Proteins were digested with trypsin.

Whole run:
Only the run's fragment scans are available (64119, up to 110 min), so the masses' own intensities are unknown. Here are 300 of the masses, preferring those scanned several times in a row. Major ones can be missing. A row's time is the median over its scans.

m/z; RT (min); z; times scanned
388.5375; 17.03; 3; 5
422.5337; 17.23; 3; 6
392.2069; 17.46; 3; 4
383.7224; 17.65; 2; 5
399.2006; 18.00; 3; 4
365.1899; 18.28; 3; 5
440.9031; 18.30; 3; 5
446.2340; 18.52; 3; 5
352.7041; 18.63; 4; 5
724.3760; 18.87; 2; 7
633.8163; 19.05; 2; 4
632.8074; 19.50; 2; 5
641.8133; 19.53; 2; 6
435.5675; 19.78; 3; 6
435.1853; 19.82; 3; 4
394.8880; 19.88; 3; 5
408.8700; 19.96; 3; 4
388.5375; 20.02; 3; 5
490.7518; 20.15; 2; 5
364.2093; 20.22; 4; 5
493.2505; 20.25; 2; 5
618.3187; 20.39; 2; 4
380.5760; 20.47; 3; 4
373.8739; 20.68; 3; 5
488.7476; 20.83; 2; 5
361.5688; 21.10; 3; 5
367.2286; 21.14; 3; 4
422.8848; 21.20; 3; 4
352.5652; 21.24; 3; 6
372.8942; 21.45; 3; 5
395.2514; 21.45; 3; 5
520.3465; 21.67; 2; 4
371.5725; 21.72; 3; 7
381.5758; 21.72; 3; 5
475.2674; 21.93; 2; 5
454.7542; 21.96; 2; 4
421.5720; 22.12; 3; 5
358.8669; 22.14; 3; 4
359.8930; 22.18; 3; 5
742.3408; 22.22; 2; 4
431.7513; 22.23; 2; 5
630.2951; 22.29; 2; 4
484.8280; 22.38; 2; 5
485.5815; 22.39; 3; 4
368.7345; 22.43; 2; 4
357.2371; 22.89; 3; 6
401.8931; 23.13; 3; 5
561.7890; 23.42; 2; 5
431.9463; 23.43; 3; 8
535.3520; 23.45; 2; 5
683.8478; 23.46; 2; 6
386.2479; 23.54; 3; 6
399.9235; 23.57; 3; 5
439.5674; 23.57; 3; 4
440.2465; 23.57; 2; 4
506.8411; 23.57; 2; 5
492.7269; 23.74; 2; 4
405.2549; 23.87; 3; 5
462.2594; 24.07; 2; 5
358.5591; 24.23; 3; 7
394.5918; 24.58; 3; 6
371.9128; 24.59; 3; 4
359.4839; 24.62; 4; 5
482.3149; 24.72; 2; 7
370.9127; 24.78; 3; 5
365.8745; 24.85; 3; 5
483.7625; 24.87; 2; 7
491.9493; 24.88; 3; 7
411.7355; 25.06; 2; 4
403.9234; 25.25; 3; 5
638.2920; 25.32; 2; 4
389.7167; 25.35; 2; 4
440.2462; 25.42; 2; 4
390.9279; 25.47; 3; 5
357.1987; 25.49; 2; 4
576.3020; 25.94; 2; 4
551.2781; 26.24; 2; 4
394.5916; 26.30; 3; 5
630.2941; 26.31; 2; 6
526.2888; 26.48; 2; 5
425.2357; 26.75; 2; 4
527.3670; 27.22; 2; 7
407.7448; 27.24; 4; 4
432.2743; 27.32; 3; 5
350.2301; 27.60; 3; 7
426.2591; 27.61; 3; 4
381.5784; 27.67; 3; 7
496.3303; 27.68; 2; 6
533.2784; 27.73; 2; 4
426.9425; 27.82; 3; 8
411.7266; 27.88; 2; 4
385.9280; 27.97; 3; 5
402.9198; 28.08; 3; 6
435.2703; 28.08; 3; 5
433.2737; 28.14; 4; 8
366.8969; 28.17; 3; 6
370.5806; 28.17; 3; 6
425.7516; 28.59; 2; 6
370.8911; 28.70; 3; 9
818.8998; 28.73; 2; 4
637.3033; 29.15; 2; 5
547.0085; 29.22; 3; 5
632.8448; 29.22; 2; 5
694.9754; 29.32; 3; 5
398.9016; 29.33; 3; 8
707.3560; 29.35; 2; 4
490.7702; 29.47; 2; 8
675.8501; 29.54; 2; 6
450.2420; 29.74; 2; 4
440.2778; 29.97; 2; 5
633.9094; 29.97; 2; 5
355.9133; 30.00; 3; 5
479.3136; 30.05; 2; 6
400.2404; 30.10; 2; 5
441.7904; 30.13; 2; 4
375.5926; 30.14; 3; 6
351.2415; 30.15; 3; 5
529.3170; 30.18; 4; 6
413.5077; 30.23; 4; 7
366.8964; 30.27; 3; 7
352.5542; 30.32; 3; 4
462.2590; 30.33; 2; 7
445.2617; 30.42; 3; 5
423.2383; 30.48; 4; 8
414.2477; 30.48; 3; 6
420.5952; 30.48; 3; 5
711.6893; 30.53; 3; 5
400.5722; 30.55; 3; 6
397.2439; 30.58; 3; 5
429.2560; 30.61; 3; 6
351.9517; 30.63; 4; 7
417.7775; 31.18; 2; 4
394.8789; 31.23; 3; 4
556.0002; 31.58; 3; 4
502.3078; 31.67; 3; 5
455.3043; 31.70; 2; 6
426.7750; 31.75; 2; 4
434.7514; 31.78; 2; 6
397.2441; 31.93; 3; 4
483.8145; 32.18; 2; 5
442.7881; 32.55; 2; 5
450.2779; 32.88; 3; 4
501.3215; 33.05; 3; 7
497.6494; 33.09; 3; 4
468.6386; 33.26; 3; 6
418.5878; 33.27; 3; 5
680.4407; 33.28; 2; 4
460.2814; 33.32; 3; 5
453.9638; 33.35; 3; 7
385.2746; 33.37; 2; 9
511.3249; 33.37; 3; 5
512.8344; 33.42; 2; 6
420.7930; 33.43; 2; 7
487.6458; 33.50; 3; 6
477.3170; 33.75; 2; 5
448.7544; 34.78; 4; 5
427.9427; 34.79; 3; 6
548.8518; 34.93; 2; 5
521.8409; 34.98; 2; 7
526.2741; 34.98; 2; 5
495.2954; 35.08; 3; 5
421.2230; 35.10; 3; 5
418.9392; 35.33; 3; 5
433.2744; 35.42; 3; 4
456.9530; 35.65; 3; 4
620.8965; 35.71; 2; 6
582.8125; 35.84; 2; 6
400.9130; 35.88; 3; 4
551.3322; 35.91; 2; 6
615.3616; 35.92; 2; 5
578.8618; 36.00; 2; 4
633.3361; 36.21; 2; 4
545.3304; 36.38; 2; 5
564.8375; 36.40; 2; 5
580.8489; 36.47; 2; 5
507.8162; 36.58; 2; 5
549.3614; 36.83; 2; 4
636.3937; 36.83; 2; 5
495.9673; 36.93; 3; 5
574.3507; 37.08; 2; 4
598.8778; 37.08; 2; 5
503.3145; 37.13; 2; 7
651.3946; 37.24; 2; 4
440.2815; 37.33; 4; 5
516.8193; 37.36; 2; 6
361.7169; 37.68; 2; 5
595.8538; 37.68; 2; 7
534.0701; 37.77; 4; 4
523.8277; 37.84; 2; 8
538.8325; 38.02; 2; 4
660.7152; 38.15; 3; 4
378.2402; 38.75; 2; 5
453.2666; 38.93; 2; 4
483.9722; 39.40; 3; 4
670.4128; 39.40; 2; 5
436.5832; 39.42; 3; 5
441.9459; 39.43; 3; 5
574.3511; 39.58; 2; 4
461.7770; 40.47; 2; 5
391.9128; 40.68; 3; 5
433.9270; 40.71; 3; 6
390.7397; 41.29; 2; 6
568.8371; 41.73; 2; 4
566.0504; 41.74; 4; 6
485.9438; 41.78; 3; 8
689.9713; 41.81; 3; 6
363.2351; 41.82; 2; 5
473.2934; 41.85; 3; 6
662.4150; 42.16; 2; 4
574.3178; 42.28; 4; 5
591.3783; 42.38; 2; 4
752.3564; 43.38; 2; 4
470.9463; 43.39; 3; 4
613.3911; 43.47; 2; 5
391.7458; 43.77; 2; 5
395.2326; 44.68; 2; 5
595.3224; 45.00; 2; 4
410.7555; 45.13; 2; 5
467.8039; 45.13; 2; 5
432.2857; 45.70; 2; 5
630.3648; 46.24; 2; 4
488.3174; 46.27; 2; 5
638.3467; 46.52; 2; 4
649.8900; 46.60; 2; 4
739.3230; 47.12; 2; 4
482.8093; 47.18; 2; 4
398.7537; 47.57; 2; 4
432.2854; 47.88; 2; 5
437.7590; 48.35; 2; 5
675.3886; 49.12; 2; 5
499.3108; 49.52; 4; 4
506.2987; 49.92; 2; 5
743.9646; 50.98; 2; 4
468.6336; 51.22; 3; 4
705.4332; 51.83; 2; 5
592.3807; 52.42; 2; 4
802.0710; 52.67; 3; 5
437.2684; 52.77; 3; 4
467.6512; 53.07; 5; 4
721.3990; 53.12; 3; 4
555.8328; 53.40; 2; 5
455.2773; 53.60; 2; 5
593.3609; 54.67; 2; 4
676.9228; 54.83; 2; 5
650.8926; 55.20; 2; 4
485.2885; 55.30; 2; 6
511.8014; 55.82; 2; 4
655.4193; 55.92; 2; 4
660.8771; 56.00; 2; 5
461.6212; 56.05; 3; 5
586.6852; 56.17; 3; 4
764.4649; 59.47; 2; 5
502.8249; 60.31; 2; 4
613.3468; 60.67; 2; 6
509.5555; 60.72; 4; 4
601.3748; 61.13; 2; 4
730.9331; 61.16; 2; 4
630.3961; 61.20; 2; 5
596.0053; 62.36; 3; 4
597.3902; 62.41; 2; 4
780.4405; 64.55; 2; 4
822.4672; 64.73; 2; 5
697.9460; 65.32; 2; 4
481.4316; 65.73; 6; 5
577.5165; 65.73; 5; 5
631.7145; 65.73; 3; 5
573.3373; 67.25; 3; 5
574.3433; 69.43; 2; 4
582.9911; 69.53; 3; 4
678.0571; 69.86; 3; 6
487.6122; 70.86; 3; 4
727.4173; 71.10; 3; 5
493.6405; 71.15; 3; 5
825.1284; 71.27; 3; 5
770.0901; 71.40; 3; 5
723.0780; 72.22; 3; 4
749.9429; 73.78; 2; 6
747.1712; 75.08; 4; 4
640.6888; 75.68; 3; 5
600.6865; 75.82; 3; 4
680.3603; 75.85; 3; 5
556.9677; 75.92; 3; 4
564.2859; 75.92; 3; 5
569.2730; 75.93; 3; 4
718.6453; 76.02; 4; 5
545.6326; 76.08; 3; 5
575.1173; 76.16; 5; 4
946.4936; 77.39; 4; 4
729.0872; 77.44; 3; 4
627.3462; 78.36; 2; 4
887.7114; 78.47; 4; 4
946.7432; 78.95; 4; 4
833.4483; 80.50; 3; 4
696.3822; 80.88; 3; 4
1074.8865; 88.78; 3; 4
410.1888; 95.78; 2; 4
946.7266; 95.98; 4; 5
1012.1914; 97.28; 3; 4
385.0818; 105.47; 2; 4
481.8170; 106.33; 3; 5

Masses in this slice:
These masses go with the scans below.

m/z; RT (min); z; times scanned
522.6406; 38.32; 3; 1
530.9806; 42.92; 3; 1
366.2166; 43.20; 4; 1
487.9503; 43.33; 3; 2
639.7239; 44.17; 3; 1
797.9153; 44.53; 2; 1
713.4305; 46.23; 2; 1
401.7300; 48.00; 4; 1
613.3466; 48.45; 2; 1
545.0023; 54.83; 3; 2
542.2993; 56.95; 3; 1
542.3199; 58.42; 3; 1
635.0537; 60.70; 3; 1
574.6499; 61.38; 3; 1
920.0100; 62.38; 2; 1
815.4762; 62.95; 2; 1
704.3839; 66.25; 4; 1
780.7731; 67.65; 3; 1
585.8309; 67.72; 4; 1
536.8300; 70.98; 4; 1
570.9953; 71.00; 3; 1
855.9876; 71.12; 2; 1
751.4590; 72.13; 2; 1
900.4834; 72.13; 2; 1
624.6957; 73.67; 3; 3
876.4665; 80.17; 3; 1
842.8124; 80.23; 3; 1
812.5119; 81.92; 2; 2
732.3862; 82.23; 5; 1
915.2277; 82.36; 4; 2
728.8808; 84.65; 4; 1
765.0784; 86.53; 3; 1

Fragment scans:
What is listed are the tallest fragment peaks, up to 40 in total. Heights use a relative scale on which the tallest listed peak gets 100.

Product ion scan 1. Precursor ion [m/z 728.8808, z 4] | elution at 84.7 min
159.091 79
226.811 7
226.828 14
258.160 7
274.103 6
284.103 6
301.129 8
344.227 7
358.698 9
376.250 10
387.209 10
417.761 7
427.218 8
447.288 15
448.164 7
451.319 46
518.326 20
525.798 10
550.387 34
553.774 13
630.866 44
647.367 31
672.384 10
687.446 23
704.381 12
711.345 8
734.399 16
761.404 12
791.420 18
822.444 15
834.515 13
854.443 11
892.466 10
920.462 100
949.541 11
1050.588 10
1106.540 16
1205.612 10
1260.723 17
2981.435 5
Match: (tmtpro)-AAAESGEWVWNM(ox)PLTDFHVK(tmtpro)
P(correct): 0.99
Also possible: none
Ion assignments:
159.09,imm W
274.10,int. ESG
301.13,int. WN
344.23,y(3)++
376.25,b(1)
417.76,y(4)++
427.22,int. PLTD
447.29,b(2)
448.16,int. WNM(ox)
451.32,y(1)
518.33,b(3)
525.80,y(6)++
550.39,y(2)
630.87,y(8)++
647.37,b(4)
672.38,y(9)-CH4SO++
687.45,y(3)
704.38,y(9)++
711.35,int. PLTDFH
734.40,b(5)
761.40,y(10)++
791.42,b(6)
822.44,y(11)-CH4SO++
834.52,y(4)
854.44,y(11)++
892.47,a(7)
920.46,b(7)
949.54,y(5)
1050.59,y(6)
1106.54,b(8)
1205.61,b(9)
1260.72,y(8)

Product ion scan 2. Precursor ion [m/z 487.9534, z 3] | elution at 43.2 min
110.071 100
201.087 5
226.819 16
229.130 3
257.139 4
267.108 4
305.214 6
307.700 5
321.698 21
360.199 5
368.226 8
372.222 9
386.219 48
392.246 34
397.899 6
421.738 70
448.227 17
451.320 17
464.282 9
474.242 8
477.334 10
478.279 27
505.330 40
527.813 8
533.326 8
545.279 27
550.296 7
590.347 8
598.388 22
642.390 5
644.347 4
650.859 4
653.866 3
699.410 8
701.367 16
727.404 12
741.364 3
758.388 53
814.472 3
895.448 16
Match: (tmtpro)-IDGHHFK(tmtpro)
P(correct): 0.98
Also possible: none
Ion assignments:
110.07,imm H
305.21,cleaved tag
368.23,y(3)++
451.32,y(1)
505.33,a(2)
533.33,b(2)
590.35,b(3)
598.39,y(2)
699.41,a(4)
727.40,b(4)
Looks chimeric with: (tmtpro)-SLHEALVHGGVANNAR (4+, m/z 488.02): y(3) 360.20, y(4) 474.24, y(5) 545.28, b(3) 642.39, y(6) 644.35, y(7) 701.37, y(8) 758.39, y(9) 895.45

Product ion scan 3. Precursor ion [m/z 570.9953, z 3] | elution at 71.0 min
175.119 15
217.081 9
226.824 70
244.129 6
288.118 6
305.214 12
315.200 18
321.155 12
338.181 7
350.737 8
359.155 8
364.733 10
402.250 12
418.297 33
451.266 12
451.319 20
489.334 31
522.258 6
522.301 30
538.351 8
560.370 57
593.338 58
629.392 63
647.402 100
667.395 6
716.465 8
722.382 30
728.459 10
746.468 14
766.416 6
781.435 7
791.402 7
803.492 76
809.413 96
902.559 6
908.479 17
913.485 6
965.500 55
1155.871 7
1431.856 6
Match: (tmtpro)-LAASVGVSEAALYR
P(correct): 0.99
Also possible: none
Ion assignments:
175.12,y(1)
217.08,int. SE
244.13,int. SVG
288.12,int. SEA
305.21,cleaved tag
321.16,y(2)-NH3
338.18,y(2)
359.16,int. SEAA
418.30,b(1)
451.27,y(3)
489.33,b(2)
522.30,y(4)
560.37,b(3)
593.34,y(5)
629.39,b(4)-H2O
647.40,b(4)
722.38,y(6)
728.46,b(5)-H2O
746.47,b(5)
791.40,y(7)-H2O
803.49,b(6)
809.41,y(7)
902.56,b(7)
908.48,y(8)
965.50,y(9)

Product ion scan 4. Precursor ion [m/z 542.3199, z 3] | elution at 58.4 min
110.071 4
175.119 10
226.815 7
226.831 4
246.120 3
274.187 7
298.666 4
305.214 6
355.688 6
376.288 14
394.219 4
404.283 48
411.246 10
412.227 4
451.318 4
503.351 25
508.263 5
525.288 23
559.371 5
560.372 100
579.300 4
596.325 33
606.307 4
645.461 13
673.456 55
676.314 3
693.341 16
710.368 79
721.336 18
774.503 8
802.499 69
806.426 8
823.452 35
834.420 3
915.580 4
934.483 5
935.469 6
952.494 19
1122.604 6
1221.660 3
Match: (tmtpro)-VVGLEINANHVR
P(correct): 0.99
Also possible: none
Ion assignments:
110.07,imm H
175.12,y(1)
274.19,y(2)
298.67,y(5)++
305.21,cleaved tag
355.69,y(6)++
376.29,a(1)
394.22,y(3)-NH3
404.28,b(1)
411.25,y(3)
412.23,y(7)++
503.35,b(2)
508.26,y(4)-NH3
525.29,y(4)
560.37,b(3)
579.30,y(5)-NH3
596.33,y(5)
645.46,a(4)
673.46,b(4)
693.34,y(6)-NH3
710.37,y(6)
774.50,a(5)
802.50,b(5)
806.43,y(7)-NH3
823.45,y(7)
915.58,b(6)
934.48,y(8)-H2O
935.47,y(8)-NH3
952.49,y(8)
1122.60,y(10)
1221.66,y(11)

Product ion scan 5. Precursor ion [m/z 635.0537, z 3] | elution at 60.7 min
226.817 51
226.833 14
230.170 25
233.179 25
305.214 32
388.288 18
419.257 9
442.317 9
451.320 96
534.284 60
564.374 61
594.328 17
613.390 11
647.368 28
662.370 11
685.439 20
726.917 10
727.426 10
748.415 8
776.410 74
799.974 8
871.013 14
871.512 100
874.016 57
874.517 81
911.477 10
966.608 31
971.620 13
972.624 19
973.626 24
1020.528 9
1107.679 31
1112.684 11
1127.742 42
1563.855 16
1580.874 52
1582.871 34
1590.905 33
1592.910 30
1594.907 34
Match: (tmtpro)-NDLEPFK(tmtpro)K(tmtpro)
P(correct): 0.99
Also possible: none
Ion assignments:
305.21,cleaved tag
419.26,b(1)
442.32,y(2)++
451.32,y(1)
534.28,b(2)
564.37,y(4)++
647.37,b(3)
685.44,y(6)++
726.92,b(7)++
727.43,b(7)++ iso1
748.42,a(4)
776.41,b(4)
1020.53,b(6)
1127.74,y(4)

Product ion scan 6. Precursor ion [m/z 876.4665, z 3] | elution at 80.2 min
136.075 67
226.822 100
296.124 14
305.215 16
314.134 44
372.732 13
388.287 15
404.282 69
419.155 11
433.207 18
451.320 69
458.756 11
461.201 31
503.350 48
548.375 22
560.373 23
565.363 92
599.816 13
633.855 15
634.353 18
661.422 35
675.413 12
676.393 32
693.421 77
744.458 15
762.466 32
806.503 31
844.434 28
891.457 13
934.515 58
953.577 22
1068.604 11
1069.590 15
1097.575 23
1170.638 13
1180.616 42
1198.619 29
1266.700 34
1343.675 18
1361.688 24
Match: (tmtpro)-VVGTTN(deam)GYTYPTDFLQNK(tmtpro)
P(correct): 0.95
Also possible: none
Ion assignments:
136.08,imm Y
296.12,int. PTD-H2O
305.22,cleaved tag
314.13,int. PTD
404.28,b(1)
451.32,y(1)
461.20,int. PTDF
503.35,b(2)
560.37,b(3)
565.36,y(2)
633.86,y(8)++
634.35,y(8)++ iso1
661.42,b(4)
675.41,y(3)-H2O
676.39,y(3)-NH3
693.42,y(3)
744.46,b(5)-H2O
762.47,b(5)
806.50,y(4)
934.52,b(7)
953.58,y(5)
1068.60,y(6)
1069.59,a(8)
1097.58,b(8)
1170.64,a(9)
1180.62,b(9)-H2O
1198.62,b(9)
1266.70,y(8)
1343.68,b(10)-H2O
1361.69,b(10)

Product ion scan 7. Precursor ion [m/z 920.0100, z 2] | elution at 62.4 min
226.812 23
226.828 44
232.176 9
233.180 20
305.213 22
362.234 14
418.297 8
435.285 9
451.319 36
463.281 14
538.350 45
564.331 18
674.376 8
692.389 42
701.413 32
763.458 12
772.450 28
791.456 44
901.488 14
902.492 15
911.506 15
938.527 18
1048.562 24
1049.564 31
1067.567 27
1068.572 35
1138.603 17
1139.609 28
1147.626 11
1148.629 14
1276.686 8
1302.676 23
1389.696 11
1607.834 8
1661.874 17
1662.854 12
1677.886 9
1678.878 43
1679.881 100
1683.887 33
Match: (tmtpro)-GTTQVFEAYSK(tmtpro)
P(correct): 0.99
Also possible: none
Ion assignments:
305.21,cleaved tag
362.23,b(1)
435.29,a(2)
451.32,y(1)
463.28,b(2)
538.35,y(2)
564.33,b(3)
674.38,b(4)-H2O
692.39,b(4)
701.41,y(3)
763.46,a(5)
772.45,y(4)
791.46,b(5)
901.49,y(5)
902.49,y(5) iso1
938.53,b(6)
1048.56,y(6)
1049.56,b(7)-H2O
1067.57,b(7)
1068.57,b(7) iso1
1138.60,b(8)
1147.63,y(7)
1148.63,y(7) iso1

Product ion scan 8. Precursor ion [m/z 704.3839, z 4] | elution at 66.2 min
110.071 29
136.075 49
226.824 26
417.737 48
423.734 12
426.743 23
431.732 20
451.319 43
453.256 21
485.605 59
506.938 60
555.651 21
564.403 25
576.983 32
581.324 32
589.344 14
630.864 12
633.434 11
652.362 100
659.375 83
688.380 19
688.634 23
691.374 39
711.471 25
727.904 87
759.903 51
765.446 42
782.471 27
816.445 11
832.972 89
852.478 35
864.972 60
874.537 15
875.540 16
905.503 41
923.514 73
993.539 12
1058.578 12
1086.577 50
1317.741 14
Match: (tmtpro)-FEAISAYPIHGM(ox)EEAAGIK(tmtpro)R
P(correct): 0.99
Also possible: none
Ion assignments:
110.07,imm H
136.08,imm Y
506.94,y(11)+++
576.98,y(13)+++
581.32,b(2)
589.34,y(8)++
652.36,b(3)
659.38,y(10)-CH4SO++
688.38,precursor-CH4SO++++
688.63,precursor-CH4SO++++ iso1
691.37,y(10)++
727.90,y(11)-CH4SO++
759.90,y(11)++
765.45,b(4)
816.45,y(12)++
832.97,y(13)-CH4SO++
852.48,b(5)
864.97,y(13)++
905.50,b(6)-H2O
923.51,b(6)
1058.58,a(7)
1086.58,b(7)
1317.74,y(10)-CH4SO

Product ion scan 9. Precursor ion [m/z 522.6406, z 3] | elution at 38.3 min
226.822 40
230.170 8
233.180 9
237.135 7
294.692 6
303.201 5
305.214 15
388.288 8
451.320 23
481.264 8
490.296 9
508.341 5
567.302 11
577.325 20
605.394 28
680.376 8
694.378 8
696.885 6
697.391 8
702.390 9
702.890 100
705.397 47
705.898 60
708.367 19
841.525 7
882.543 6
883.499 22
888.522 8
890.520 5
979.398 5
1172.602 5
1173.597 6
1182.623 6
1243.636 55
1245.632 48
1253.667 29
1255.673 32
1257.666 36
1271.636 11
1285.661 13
Match: (tmtpro)-GQSMPRPGK(tmtpro)
P(correct): 0.99
Also possible: none
Ion assignments:
303.20,y(3)++
305.21,cleaved tag
451.32,y(1)
481.26,b(6)++
490.30,b(2)
508.34,y(2)
577.33,b(3)
605.39,y(3)
680.38,a(4)
708.37,b(4)
841.53,y(5)-NH3

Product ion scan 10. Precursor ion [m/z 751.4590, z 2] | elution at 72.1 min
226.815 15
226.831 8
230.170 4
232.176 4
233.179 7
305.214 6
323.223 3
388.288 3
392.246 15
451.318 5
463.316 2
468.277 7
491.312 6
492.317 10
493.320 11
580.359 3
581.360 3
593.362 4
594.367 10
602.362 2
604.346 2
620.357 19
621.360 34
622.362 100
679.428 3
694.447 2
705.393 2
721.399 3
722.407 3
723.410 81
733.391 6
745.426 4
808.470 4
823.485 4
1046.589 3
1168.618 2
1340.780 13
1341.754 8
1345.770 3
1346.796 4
Match: (tmtpro)-YILEVEK(tmtpro)
P(correct): 0.90
Also possible: none
Ion assignments:
305.21,cleaved tag
451.32,y(1)
468.28,b(1)
580.36,y(2)
581.36,b(2)
679.43,y(3)
694.45,b(3)
808.47,y(4)
823.49,b(4)

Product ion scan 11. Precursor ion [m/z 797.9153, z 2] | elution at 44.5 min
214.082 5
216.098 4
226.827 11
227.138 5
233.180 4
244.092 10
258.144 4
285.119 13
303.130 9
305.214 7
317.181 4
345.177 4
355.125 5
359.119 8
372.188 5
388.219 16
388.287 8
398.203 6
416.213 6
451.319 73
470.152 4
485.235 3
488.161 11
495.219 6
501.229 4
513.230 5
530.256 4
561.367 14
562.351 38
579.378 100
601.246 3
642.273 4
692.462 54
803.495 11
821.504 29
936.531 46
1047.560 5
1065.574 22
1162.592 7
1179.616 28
Match: ASSGLNEDEIQK(tmtpro)
P(correct): 0.99
Also possible: none
Ion assignments:
216.10,int. NE-CO
244.09,int. NE
258.14,int. SGL
285.12,b(4)-H2O
303.13,b(4)
305.21,cleaved tag
345.18,int. SSGL
359.12,int. NED
372.19,int. SGLN
388.22,a(5)
398.20,b(5)-H2O
416.21,b(5)
451.32,y(1)
488.16,int. NEDE
513.23,b(6)-NH3
530.26,b(6)
561.37,y(2)-H2O
562.35,y(2)-NH3
579.38,y(2)
642.27,b(7)-NH3
692.46,y(3)
803.50,y(4)-H2O
821.50,y(4)
936.53,y(5)
1047.56,y(6)-H2O
1065.57,y(6)
1162.59,y(7)-NH3
1179.62,y(7)

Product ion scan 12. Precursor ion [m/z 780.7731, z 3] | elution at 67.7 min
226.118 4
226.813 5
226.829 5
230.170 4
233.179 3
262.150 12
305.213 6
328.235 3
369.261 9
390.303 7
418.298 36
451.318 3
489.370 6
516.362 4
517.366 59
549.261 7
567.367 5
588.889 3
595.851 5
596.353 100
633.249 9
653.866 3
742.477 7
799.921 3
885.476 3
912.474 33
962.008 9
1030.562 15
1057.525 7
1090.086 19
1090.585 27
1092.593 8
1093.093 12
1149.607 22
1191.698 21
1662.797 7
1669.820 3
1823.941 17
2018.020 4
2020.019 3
Match: (tmtpro)-LVPQYEDPLK(tmtpro)GTESR
P(correct): 0.99
Also possible: none
Ion assignments:
226.12,int. PQ
262.15,y(2)
305.21,cleaved tag
390.30,a(1)
418.30,b(1)
489.37,a(2)
517.37,b(2)
549.26,y(5)
596.35,y(8)++
633.25,int. PQYED
653.87,y(9)++
742.48,b(4)
799.92,y(11)++
912.47,y(13)++
962.01,y(14)++
1149.61,b(7)
1191.70,y(8)
1823.94,y(13)

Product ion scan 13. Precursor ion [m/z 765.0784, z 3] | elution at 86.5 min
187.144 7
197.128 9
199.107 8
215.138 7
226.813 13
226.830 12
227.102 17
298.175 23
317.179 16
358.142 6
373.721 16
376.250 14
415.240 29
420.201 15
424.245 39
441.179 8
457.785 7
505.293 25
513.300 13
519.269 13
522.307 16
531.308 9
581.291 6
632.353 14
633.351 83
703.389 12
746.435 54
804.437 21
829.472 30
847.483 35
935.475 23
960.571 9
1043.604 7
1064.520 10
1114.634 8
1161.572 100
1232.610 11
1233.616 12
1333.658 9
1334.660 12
Match: (tmtpro)-AQ(deam)QLTLTAPEMTALVGGMR
P(correct): 0.98
Also possible: none
Ion assignments:
187.14,int. LT-CO
197.13,int. LT-H2O
199.11,int. PE-CO
215.14,int. LT
227.10,int. PE
358.14,int. PEM
376.25,b(1)
420.20,y(4)
505.29,b(2)
519.27,y(5)
581.29,y(11)++
632.35,y(6)
633.35,b(3)
703.39,y(7)
746.44,b(4)
804.44,y(8)
829.47,b(5)-H2O
847.48,b(5)
935.48,y(9)
960.57,b(6)
1043.60,b(7)-H2O
1064.52,y(10)
1114.63,b(8)-H2O
1161.57,y(11)
1232.61,y(12)
1233.62,y(12) iso1
1333.66,y(13)
1334.66,y(13) iso1

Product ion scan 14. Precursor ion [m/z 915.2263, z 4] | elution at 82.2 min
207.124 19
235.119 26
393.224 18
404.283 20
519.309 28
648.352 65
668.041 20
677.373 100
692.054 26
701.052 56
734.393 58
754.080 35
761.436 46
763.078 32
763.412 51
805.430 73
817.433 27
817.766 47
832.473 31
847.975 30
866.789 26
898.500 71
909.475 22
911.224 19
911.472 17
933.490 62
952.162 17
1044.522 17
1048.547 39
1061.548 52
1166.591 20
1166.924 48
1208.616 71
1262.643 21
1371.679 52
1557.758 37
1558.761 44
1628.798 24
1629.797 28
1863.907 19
Match: (tmtpro)-VDEIATDVDK(tmtpro)TPHAWYFQQAGNGIFAR
P(correct): 0.99
Also possible: none
Ion assignments:
207.12,int. PH-CO
235.12,int. PH
393.22,y(3)
404.28,b(1)
519.31,b(2)
648.35,b(3)
677.37,y(6)
701.05,b(14)+++
734.39,y(7)
761.44,b(4)
763.08,b(15)+++
763.41,b(15)+++ iso1
805.43,y(8)
817.43,b(16)+++
817.77,b(16)+++ iso1
832.47,b(5)
847.98,b(10)++
898.50,b(11)++
933.49,y(9)
1044.52,y(10)-NH3
1048.55,b(7)
1061.55,y(10)
1208.62,y(11)
1262.64,b(9)
1371.68,y(12)
1557.76,y(13)
1558.76,y(13) iso1
1628.80,y(14)
1629.80,y(14) iso1

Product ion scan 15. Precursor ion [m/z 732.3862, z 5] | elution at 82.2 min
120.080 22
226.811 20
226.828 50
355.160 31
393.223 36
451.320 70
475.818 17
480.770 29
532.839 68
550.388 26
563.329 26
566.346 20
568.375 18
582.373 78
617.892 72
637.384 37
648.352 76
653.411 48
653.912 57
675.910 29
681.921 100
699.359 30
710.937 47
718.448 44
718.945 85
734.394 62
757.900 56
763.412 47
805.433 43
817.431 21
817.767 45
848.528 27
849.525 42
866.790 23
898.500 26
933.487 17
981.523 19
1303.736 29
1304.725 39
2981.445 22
The same neutral mass as scan 14, at another charge and at about the same time. Recurring here: scan 14's b(3), b(11)++, b(16)+++, y(3), y(7), y(8) and y(9).
Match: (tmtpro)-VDEIATDVDK(tmtpro)TPHAWYFQQAGNGIFAR
P(correct): 0.90
Also possible: none
Ion assignments:
120.08,imm F
393.22,y(3)
563.33,y(5)
648.35,b(3)
734.39,y(7)
805.43,y(8)
817.43,b(16)+++
817.77,b(16)+++ iso1
898.50,b(11)++
933.49,y(9)

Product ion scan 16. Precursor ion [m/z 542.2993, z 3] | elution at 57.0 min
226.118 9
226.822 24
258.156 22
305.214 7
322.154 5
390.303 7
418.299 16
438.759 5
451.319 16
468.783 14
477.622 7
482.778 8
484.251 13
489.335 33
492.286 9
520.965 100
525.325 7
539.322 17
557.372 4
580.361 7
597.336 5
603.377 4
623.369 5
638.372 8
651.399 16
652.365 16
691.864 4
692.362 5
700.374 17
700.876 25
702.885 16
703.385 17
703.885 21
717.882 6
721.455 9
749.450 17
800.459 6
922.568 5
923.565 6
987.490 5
Match: (tmtpro)-LRENFLPEM(ox)R
P(correct): 0.90
Also possible: none
Ion assignments:
258.16,y(2)-CH4SO
305.21,cleaved tag
322.15,y(2)
390.30,a(1)
418.30,b(1)
482.78,b(5)++
484.25,y(4)-CH4SO
520.97,precursor-CH4SO+++
539.32,b(6)++
557.37,b(2)-NH3
597.34,y(5)-CH4SO
652.37,b(8)++
800.46,b(4)-NH3
987.49,y(8)-CH4SO

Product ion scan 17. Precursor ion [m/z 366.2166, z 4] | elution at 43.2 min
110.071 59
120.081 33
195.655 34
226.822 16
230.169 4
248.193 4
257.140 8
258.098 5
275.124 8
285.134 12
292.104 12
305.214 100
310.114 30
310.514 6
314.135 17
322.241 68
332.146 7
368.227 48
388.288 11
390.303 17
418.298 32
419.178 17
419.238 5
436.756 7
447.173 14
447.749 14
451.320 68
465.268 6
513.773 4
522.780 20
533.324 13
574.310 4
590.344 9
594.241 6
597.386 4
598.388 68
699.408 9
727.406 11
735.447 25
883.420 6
The same neutral mass as scan 2, at another charge and at about the same time. Shared peaks include scan 2's b(2), b(3), b(4), y(1), y(2) and y(3)++.
Match: (tmtpro)-IDGHHFK(tmtpro)
P(correct): 0.99
Also possible: none
Ion assignments:
110.07,imm H
120.08,imm F
257.14,int. HF-CO
275.12,int. HH
285.13,int. HF
305.21,cleaved tag
310.11,int. DGH
310.51,y(5)+++
332.15,int. GHH
368.23,y(3)++
390.30,a(1)
418.30,b(1)
436.76,y(4)++
447.17,int. DGHH
451.32,y(1)
465.27,y(5)++
513.77,y(6)-H2O++
522.78,y(6)++
533.32,b(2)
590.34,b(3)
598.39,y(2)
699.41,a(4)
727.41,b(4)
735.45,y(3)

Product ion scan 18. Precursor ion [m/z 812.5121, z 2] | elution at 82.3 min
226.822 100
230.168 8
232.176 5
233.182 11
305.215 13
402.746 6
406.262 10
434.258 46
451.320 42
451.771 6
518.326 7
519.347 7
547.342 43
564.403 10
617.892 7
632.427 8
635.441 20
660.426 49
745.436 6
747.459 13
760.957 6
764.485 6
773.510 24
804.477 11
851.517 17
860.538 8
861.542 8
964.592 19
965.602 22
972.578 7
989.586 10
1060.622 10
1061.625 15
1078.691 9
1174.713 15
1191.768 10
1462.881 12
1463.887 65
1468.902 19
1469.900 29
Match: (tmtpro)-ELILSEALK(tmtpro)
P(correct): 0.99
Also possible: none
Ion assignments:
305.22,cleaved tag
406.26,a(1)
434.26,b(1)
451.32,y(1)
519.35,a(2)
547.34,b(2)
564.40,y(2)
632.43,a(3)
635.44,y(3)
660.43,b(3)
747.46,y(4)-NH3
764.49,y(4)
773.51,b(4)
851.52,y(5)
860.54,b(5)
861.54,b(5) iso1
964.59,y(6)
965.60,y(6) iso1
989.59,b(6)
1060.62,b(7)

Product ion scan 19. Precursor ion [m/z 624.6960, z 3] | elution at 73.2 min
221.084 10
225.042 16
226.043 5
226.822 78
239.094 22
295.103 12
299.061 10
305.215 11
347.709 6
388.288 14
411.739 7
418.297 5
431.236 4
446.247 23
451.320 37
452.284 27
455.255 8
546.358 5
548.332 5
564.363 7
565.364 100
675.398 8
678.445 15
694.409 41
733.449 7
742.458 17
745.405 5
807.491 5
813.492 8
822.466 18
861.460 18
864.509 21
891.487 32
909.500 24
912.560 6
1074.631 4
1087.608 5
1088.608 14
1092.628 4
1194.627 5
Match: (tmtpro)-FIEQSVGELNK(tmtpro)
P(correct): 0.99
Also possible: none
Ion assignments:
305.22,cleaved tag
451.32,y(1)
452.28,b(1)
548.33,y(2)-NH3
565.36,b(2)
678.45,y(3)
694.41,b(3)
807.49,y(4)
822.47,b(4)
864.51,y(5)
891.49,b(5)-H2O
909.50,b(5)
1194.63,b(8)

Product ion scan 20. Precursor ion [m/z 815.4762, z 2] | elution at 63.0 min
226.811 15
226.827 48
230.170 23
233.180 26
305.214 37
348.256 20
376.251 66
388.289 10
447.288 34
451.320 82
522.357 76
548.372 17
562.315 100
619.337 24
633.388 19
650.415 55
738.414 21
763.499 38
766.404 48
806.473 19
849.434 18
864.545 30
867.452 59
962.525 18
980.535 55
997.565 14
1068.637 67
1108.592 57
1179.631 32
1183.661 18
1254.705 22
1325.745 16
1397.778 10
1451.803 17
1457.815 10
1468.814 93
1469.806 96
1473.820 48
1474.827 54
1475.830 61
Match: (tmtpro)-AADGFTLQAK(tmtpro)
P(correct): 0.99
Also possible: none
Ion assignments:
305.21,cleaved tag
348.26,a(1)
376.25,b(1)
447.29,b(2)
451.32,y(1)
522.36,y(2)
562.32,b(3)
619.34,b(4)
633.39,y(3)-NH3
650.42,y(3)
738.41,a(5)
763.50,y(4)
766.40,b(5)
806.47,precursor-H2O++
849.43,b(6)-H2O
864.55,y(5)
867.45,b(6)
962.53,b(7)-H2O
980.54,b(7)
1068.64,y(7)
1108.59,b(8)
1179.63,b(9)
1183.66,y(8)
1254.71,y(9)

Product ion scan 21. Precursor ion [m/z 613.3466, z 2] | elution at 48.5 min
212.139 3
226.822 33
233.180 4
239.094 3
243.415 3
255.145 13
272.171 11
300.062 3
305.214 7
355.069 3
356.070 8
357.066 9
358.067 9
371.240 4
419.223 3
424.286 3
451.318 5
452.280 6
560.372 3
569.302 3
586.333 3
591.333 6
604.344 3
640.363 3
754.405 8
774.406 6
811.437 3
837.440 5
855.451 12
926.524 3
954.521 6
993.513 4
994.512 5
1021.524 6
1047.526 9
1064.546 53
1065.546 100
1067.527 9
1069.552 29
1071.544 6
Match: (tmtpro)-FSTNTVPR
P(correct): 0.99
Also possible: none
Ion assignments:
255.15,y(2)-NH3
272.17,y(2)
305.21,cleaved tag
371.24,y(3)
424.29,a(1)
452.28,b(1)
569.30,y(5)-NH3
586.33,y(5)
604.34,precursor-H2O++
640.36,b(3)
754.41,b(4)
774.41,y(7)
837.44,b(5)-H2O
855.45,b(5)
926.52,a(6)
954.52,b(6)

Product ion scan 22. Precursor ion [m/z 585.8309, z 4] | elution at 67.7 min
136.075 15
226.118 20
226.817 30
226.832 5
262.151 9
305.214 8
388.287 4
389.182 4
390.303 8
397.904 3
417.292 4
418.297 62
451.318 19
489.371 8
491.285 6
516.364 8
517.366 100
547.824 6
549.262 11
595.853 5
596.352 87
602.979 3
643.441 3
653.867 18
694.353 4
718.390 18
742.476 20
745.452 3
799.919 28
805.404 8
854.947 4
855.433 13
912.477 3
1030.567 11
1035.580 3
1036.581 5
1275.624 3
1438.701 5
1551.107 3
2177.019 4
Same neutral mass as scan 12, at another charge and at about the same time. Shared peaks include that scan's b(2), b(4), y(2), y(5), y(8)++, y(9)++, y(11)++ and y(13)++.
Match: (tmtpro)-LVPQYEDPLK(tmtpro)GTESR
P(correct): 0.99
Also possible: none
Ion assignments:
136.08,imm Y
226.12,int. PQ
262.15,y(2)
305.21,cleaved tag
389.18,int. PQY
390.30,a(1)
397.90,y(8)+++
418.30,b(1)
489.37,a(2)
491.29,y(6)++
517.37,b(2)
547.82,y(7)++
549.26,y(5)
596.35,y(8)++
643.44,int. PLK(tmtpro)
653.87,y(9)++
718.39,y(10)++
742.48,b(4)
799.92,y(11)++
854.95,y(12)-H2O++
855.43,y(12)-NH3++
912.48,y(13)++

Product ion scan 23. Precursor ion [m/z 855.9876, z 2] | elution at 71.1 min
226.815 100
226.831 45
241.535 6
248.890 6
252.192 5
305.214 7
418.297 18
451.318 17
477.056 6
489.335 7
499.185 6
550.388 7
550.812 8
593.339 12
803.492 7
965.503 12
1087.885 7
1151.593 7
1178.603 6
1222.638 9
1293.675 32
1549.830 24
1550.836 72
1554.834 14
Same neutral mass as scan 3, at another charge and at about the same time. Recurring here: scan 3's b(1), b(2), b(6), y(5) and y(9).
Match: (tmtpro)-LAASVGVSEAALYR
P(correct): 0.90
Also possible: none
Ion assignments:
305.21,cleaved tag
418.30,b(1)
489.34,b(2)
593.34,y(5)
803.49,b(6)
965.50,y(9)
1151.59,y(11)
1222.64,y(12)
1293.68,y(13)

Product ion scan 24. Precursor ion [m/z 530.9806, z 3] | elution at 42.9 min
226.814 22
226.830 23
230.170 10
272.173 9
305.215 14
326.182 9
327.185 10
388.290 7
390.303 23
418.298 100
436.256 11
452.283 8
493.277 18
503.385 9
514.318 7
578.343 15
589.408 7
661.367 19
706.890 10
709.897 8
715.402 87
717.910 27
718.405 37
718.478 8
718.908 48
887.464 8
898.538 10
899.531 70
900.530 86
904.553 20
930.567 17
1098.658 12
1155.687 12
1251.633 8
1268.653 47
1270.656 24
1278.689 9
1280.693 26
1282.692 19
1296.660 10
Match: (tmtpro)-MGPAPEK(tmtpro)PR
P(correct): 0.80
Also possible: none
Ion assignments:
272.17,y(2)
305.22,cleaved tag
436.26,b(1)
493.28,b(2)
578.34,y(8)++
661.37,b(4)
887.46,b(6)
930.57,y(5)
1098.66,y(7)
1155.69,y(8)

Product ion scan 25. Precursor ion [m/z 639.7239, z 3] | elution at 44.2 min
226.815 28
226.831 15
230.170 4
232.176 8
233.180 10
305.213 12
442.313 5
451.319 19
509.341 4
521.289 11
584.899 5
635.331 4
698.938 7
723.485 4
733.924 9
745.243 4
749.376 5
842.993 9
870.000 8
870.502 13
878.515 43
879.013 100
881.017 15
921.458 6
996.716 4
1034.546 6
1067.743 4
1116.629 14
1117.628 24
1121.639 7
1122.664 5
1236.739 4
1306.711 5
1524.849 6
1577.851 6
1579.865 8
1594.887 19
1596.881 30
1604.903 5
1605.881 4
Match: (tmtpro)-TDNNTALK(tmtpro)K(tmtpro)
P(correct): 0.99
Also possible: none
Ion assignments:
305.21,cleaved tag
442.31,y(2)++
451.32,y(1)
521.29,b(2)
584.90,y(5)++
635.33,b(3)
698.94,y(7)++
733.92,b(8)++
749.38,b(4)
921.46,b(6)
996.72,y(3)
1034.55,b(7)
1067.74,y(4)

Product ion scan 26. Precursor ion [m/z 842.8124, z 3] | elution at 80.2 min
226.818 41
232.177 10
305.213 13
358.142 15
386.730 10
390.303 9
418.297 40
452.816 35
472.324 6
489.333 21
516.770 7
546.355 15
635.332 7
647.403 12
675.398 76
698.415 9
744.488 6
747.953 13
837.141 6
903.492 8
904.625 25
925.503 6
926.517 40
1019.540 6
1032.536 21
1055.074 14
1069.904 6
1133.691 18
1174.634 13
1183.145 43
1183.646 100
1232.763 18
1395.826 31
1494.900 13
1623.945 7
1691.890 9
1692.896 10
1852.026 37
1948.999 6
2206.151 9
Match: (tmtpro)-LAGEPMEVYVNDK(tmtpro)LIAR
P(correct): 0.99
Also possible: none
Ion assignments:
305.21,cleaved tag
358.14,int. EPM
390.30,a(1)
418.30,b(1)
452.82,y(5)++
472.32,y(4)
489.33,b(2)
546.36,b(3)
647.40,a(4)
675.40,b(4)
698.42,y(9)++
747.95,y(10)++
837.14,precursor-NH3+++
903.49,b(6)
904.63,y(5)
926.52,y(13)++
1019.54,y(15)++
1032.54,b(7)
1055.07,y(16)++
1133.69,y(7)
1232.76,y(8)
1395.83,y(9)
1494.90,y(10)
1623.95,y(11)
1852.03,y(13)

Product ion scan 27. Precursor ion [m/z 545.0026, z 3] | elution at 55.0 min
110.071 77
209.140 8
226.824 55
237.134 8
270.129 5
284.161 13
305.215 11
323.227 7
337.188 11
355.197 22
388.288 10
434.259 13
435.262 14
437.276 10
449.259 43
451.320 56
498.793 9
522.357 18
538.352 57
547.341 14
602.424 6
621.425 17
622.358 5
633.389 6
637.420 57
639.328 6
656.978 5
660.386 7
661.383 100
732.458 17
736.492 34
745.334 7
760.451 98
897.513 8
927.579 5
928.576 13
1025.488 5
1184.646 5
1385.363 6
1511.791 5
Match: (tmtpro)-EINVHVVSK(tmtpro)
P(correct): 0.99
Also possible: none
Ion assignments:
110.07,imm H
209.14,int. VH-CO
237.13,int. VH
305.22,cleaved tag
434.26,b(1)
437.28,y(5)++
449.26,b(5)++
451.32,y(1)
498.79,b(6)++
538.35,y(2)
547.34,b(2)
633.39,a(3)
637.42,y(3)
661.38,b(3)
732.46,a(4)
736.49,y(4)
760.45,b(4)
897.51,b(5)

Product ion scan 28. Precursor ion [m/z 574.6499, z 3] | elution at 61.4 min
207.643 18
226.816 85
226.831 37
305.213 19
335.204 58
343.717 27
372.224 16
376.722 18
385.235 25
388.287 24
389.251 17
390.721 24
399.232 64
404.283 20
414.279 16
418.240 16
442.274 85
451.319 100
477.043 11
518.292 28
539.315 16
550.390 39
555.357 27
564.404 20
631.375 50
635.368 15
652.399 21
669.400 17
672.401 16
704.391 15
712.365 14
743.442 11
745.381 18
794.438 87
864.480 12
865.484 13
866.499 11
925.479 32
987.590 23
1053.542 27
Match: (tmtpro)-HLNQMYIETLR
P(correct): 0.99
Also possible: none
Ion assignments:
305.21,cleaved tag
335.20,b(3)++
372.22,y(3)-NH3
389.25,y(3)
390.72,b(4)-NH3++
399.23,b(4)++
414.28,a(1)
442.27,b(1)
518.29,y(4)
555.36,b(2)
631.38,y(5)
669.40,b(3)
794.44,y(6)
925.48,y(7)
1053.54,y(8)

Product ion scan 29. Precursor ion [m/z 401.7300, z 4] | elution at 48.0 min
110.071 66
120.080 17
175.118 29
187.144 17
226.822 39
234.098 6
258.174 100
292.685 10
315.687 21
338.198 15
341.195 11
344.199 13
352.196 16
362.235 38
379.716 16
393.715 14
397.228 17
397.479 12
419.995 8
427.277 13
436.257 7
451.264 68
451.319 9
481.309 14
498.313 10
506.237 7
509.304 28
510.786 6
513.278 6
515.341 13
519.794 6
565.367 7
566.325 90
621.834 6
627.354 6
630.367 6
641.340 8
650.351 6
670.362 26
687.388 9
Match: (tmtpro)-GFGHTLGN(deam)ALRR
P(correct): 0.99
Also possible: none
Ion assignments:
110.07,imm H
120.08,imm F
175.12,y(1)
258.17,y(4)++
315.69,y(5)++
344.20,y(6)++
352.20,b(4)++
362.24,b(1)
393.72,b(5)-H2O++
397.23,precursor-H2O++++
397.48,precursor-H2O++++ iso1
427.28,y(3)-NH3
451.26,y(8)++
481.31,a(2)
498.31,y(4)-NH3
509.30,b(2)
510.79,y(9)-H2O++
515.34,y(4)
519.79,y(9)++
566.33,b(3)
621.83,y(11)++
630.37,y(5)
670.36,y(6)-NH3
687.39,y(6)

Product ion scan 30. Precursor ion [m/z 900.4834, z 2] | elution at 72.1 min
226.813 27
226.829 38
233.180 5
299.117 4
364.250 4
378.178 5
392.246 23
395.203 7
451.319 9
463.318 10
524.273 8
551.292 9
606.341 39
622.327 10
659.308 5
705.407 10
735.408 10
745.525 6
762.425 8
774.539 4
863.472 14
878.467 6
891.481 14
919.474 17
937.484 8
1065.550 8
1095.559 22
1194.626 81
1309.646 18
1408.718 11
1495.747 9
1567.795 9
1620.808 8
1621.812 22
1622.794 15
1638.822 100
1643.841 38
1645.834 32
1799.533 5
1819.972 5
Match: (tmtpro)-SVDVGTW(ox)IAGVGYR
P(correct): 0.90
Also possible: none
Ion assignments:
364.25,a(1)
378.18,y(3)-NH3
392.25,b(1)
395.20,y(3)
463.32,a(2)
551.29,y(5)
606.34,b(3)
622.33,y(6)
705.41,b(4)
735.41,y(7)
762.43,b(5)
863.47,b(6)
891.48,precursor-H2O++
937.48,y(8)
1065.55,b(7)
1095.56,y(10)
1194.63,y(11)
1309.65,y(12)
1408.72,y(13)

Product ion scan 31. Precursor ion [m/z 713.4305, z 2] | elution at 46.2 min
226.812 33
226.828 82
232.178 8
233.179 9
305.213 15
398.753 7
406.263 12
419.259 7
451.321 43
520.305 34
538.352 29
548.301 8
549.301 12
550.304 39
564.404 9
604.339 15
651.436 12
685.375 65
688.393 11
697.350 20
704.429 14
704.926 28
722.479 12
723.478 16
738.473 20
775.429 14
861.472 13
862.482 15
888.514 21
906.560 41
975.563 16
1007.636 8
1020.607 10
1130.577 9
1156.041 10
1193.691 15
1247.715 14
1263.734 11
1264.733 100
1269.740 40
Match: (tmtpro)-TNPASISK(tmtpro)
P(correct): 0.99
Also possible: none
Ion assignments:
305.21,cleaved tag
406.26,b(1)
451.32,y(1)
520.31,b(2)
538.35,y(2)
651.44,y(3)
688.39,b(4)
704.43,precursor-H2O++
704.93,precursor-NH3++
738.47,y(4)
775.43,b(5)
888.51,b(6)
906.56,y(6)
1020.61,y(7)

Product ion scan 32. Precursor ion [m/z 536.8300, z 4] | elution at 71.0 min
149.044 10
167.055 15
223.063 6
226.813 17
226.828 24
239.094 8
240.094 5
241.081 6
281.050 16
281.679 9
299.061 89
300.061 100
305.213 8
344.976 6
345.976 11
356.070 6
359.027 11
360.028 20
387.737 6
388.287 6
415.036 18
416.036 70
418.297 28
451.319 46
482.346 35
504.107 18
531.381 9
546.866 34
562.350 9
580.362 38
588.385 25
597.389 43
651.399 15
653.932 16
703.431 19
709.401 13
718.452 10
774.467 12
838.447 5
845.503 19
Match: (tmtpro)-LLK(tmtpro)ETLEEEK(tmtpro)
P(correct): 0.99
Also possible: none
Ion assignments:
281.68,y(2)-H2O++
305.21,cleaved tag
418.30,b(1)
451.32,y(1)
482.35,b(3)++
531.38,b(2)
546.87,b(4)++
562.35,y(2)-H2O
580.36,y(2)
588.39,b(5)-H2O++
597.39,b(5)++
653.93,b(6)++
709.40,y(3)
718.45,b(7)++
774.47,b(8)-NH3++
838.45,y(4)

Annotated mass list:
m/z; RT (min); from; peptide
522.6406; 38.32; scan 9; (tmtpro)-GQSMPRPGK(tmtpro)
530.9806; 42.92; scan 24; (tmtpro)-MGPAPEK(tmtpro)PR (uncertain)
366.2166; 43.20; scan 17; (tmtpro)-IDGHHFK(tmtpro)
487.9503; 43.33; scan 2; (tmtpro)-IDGHHFK(tmtpro)
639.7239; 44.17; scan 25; (tmtpro)-TDNNTALK(tmtpro)K(tmtpro)
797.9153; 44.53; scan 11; ASSGLNEDEIQK(tmtpro)
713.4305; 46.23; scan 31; (tmtpro)-TNPASISK(tmtpro)
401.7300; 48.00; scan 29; (tmtpro)-GFGHTLGN(deam)ALRR
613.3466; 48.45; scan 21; (tmtpro)-FSTNTVPR
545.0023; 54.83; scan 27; (tmtpro)-EINVHVVSK(tmtpro)
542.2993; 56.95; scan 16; (tmtpro)-LRENFLPEM(ox)R
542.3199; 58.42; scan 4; (tmtpro)-VVGLEINANHVR
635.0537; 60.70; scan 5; (tmtpro)-NDLEPFK(tmtpro)K(tmtpro)
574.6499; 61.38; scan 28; (tmtpro)-HLNQMYIETLR
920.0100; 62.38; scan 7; (tmtpro)-GTTQVFEAYSK(tmtpro)
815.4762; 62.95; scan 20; (tmtpro)-AADGFTLQAK(tmtpro)
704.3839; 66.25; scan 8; (tmtpro)-FEAISAYPIHGM(ox)EEAAGIK(tmtpro)R
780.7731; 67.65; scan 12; (tmtpro)-LVPQYEDPLK(tmtpro)GTESR
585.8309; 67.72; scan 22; (tmtpro)-LVPQYEDPLK(tmtpro)GTESR
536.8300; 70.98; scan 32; (tmtpro)-LLK(tmtpro)ETLEEEK(tmtpro)
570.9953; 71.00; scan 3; (tmtpro)-LAASVGVSEAALYR
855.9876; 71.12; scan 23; (tmtpro)-LAASVGVSEAALYR
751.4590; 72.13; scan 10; (tmtpro)-YILEVEK(tmtpro)
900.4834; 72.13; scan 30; (tmtpro)-SVDVGTW(ox)IAGVGYR
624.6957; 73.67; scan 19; (tmtpro)-FIEQSVGELNK(tmtpro)
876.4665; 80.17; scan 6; (tmtpro)-VVGTTN(deam)GYTYPTDFLQNK(tmtpro)
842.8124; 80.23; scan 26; (tmtpro)-LAGEPMEVYVNDK(tmtpro)LIAR
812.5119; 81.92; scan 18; (tmtpro)-ELILSEALK(tmtpro)
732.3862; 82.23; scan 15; (tmtpro)-VDEIATDVDK(tmtpro)TPHAWYFQQAGNGIFAR
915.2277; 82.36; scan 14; (tmtpro)-VDEIATDVDK(tmtpro)TPHAWYFQQAGNGIFAR
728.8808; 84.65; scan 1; (tmtpro)-AAAESGEWVWNM(ox)PLTDFHVK(tmtpro)
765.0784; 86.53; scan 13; (tmtpro)-AQ(deam)QLTLTAPEMTALVGGMR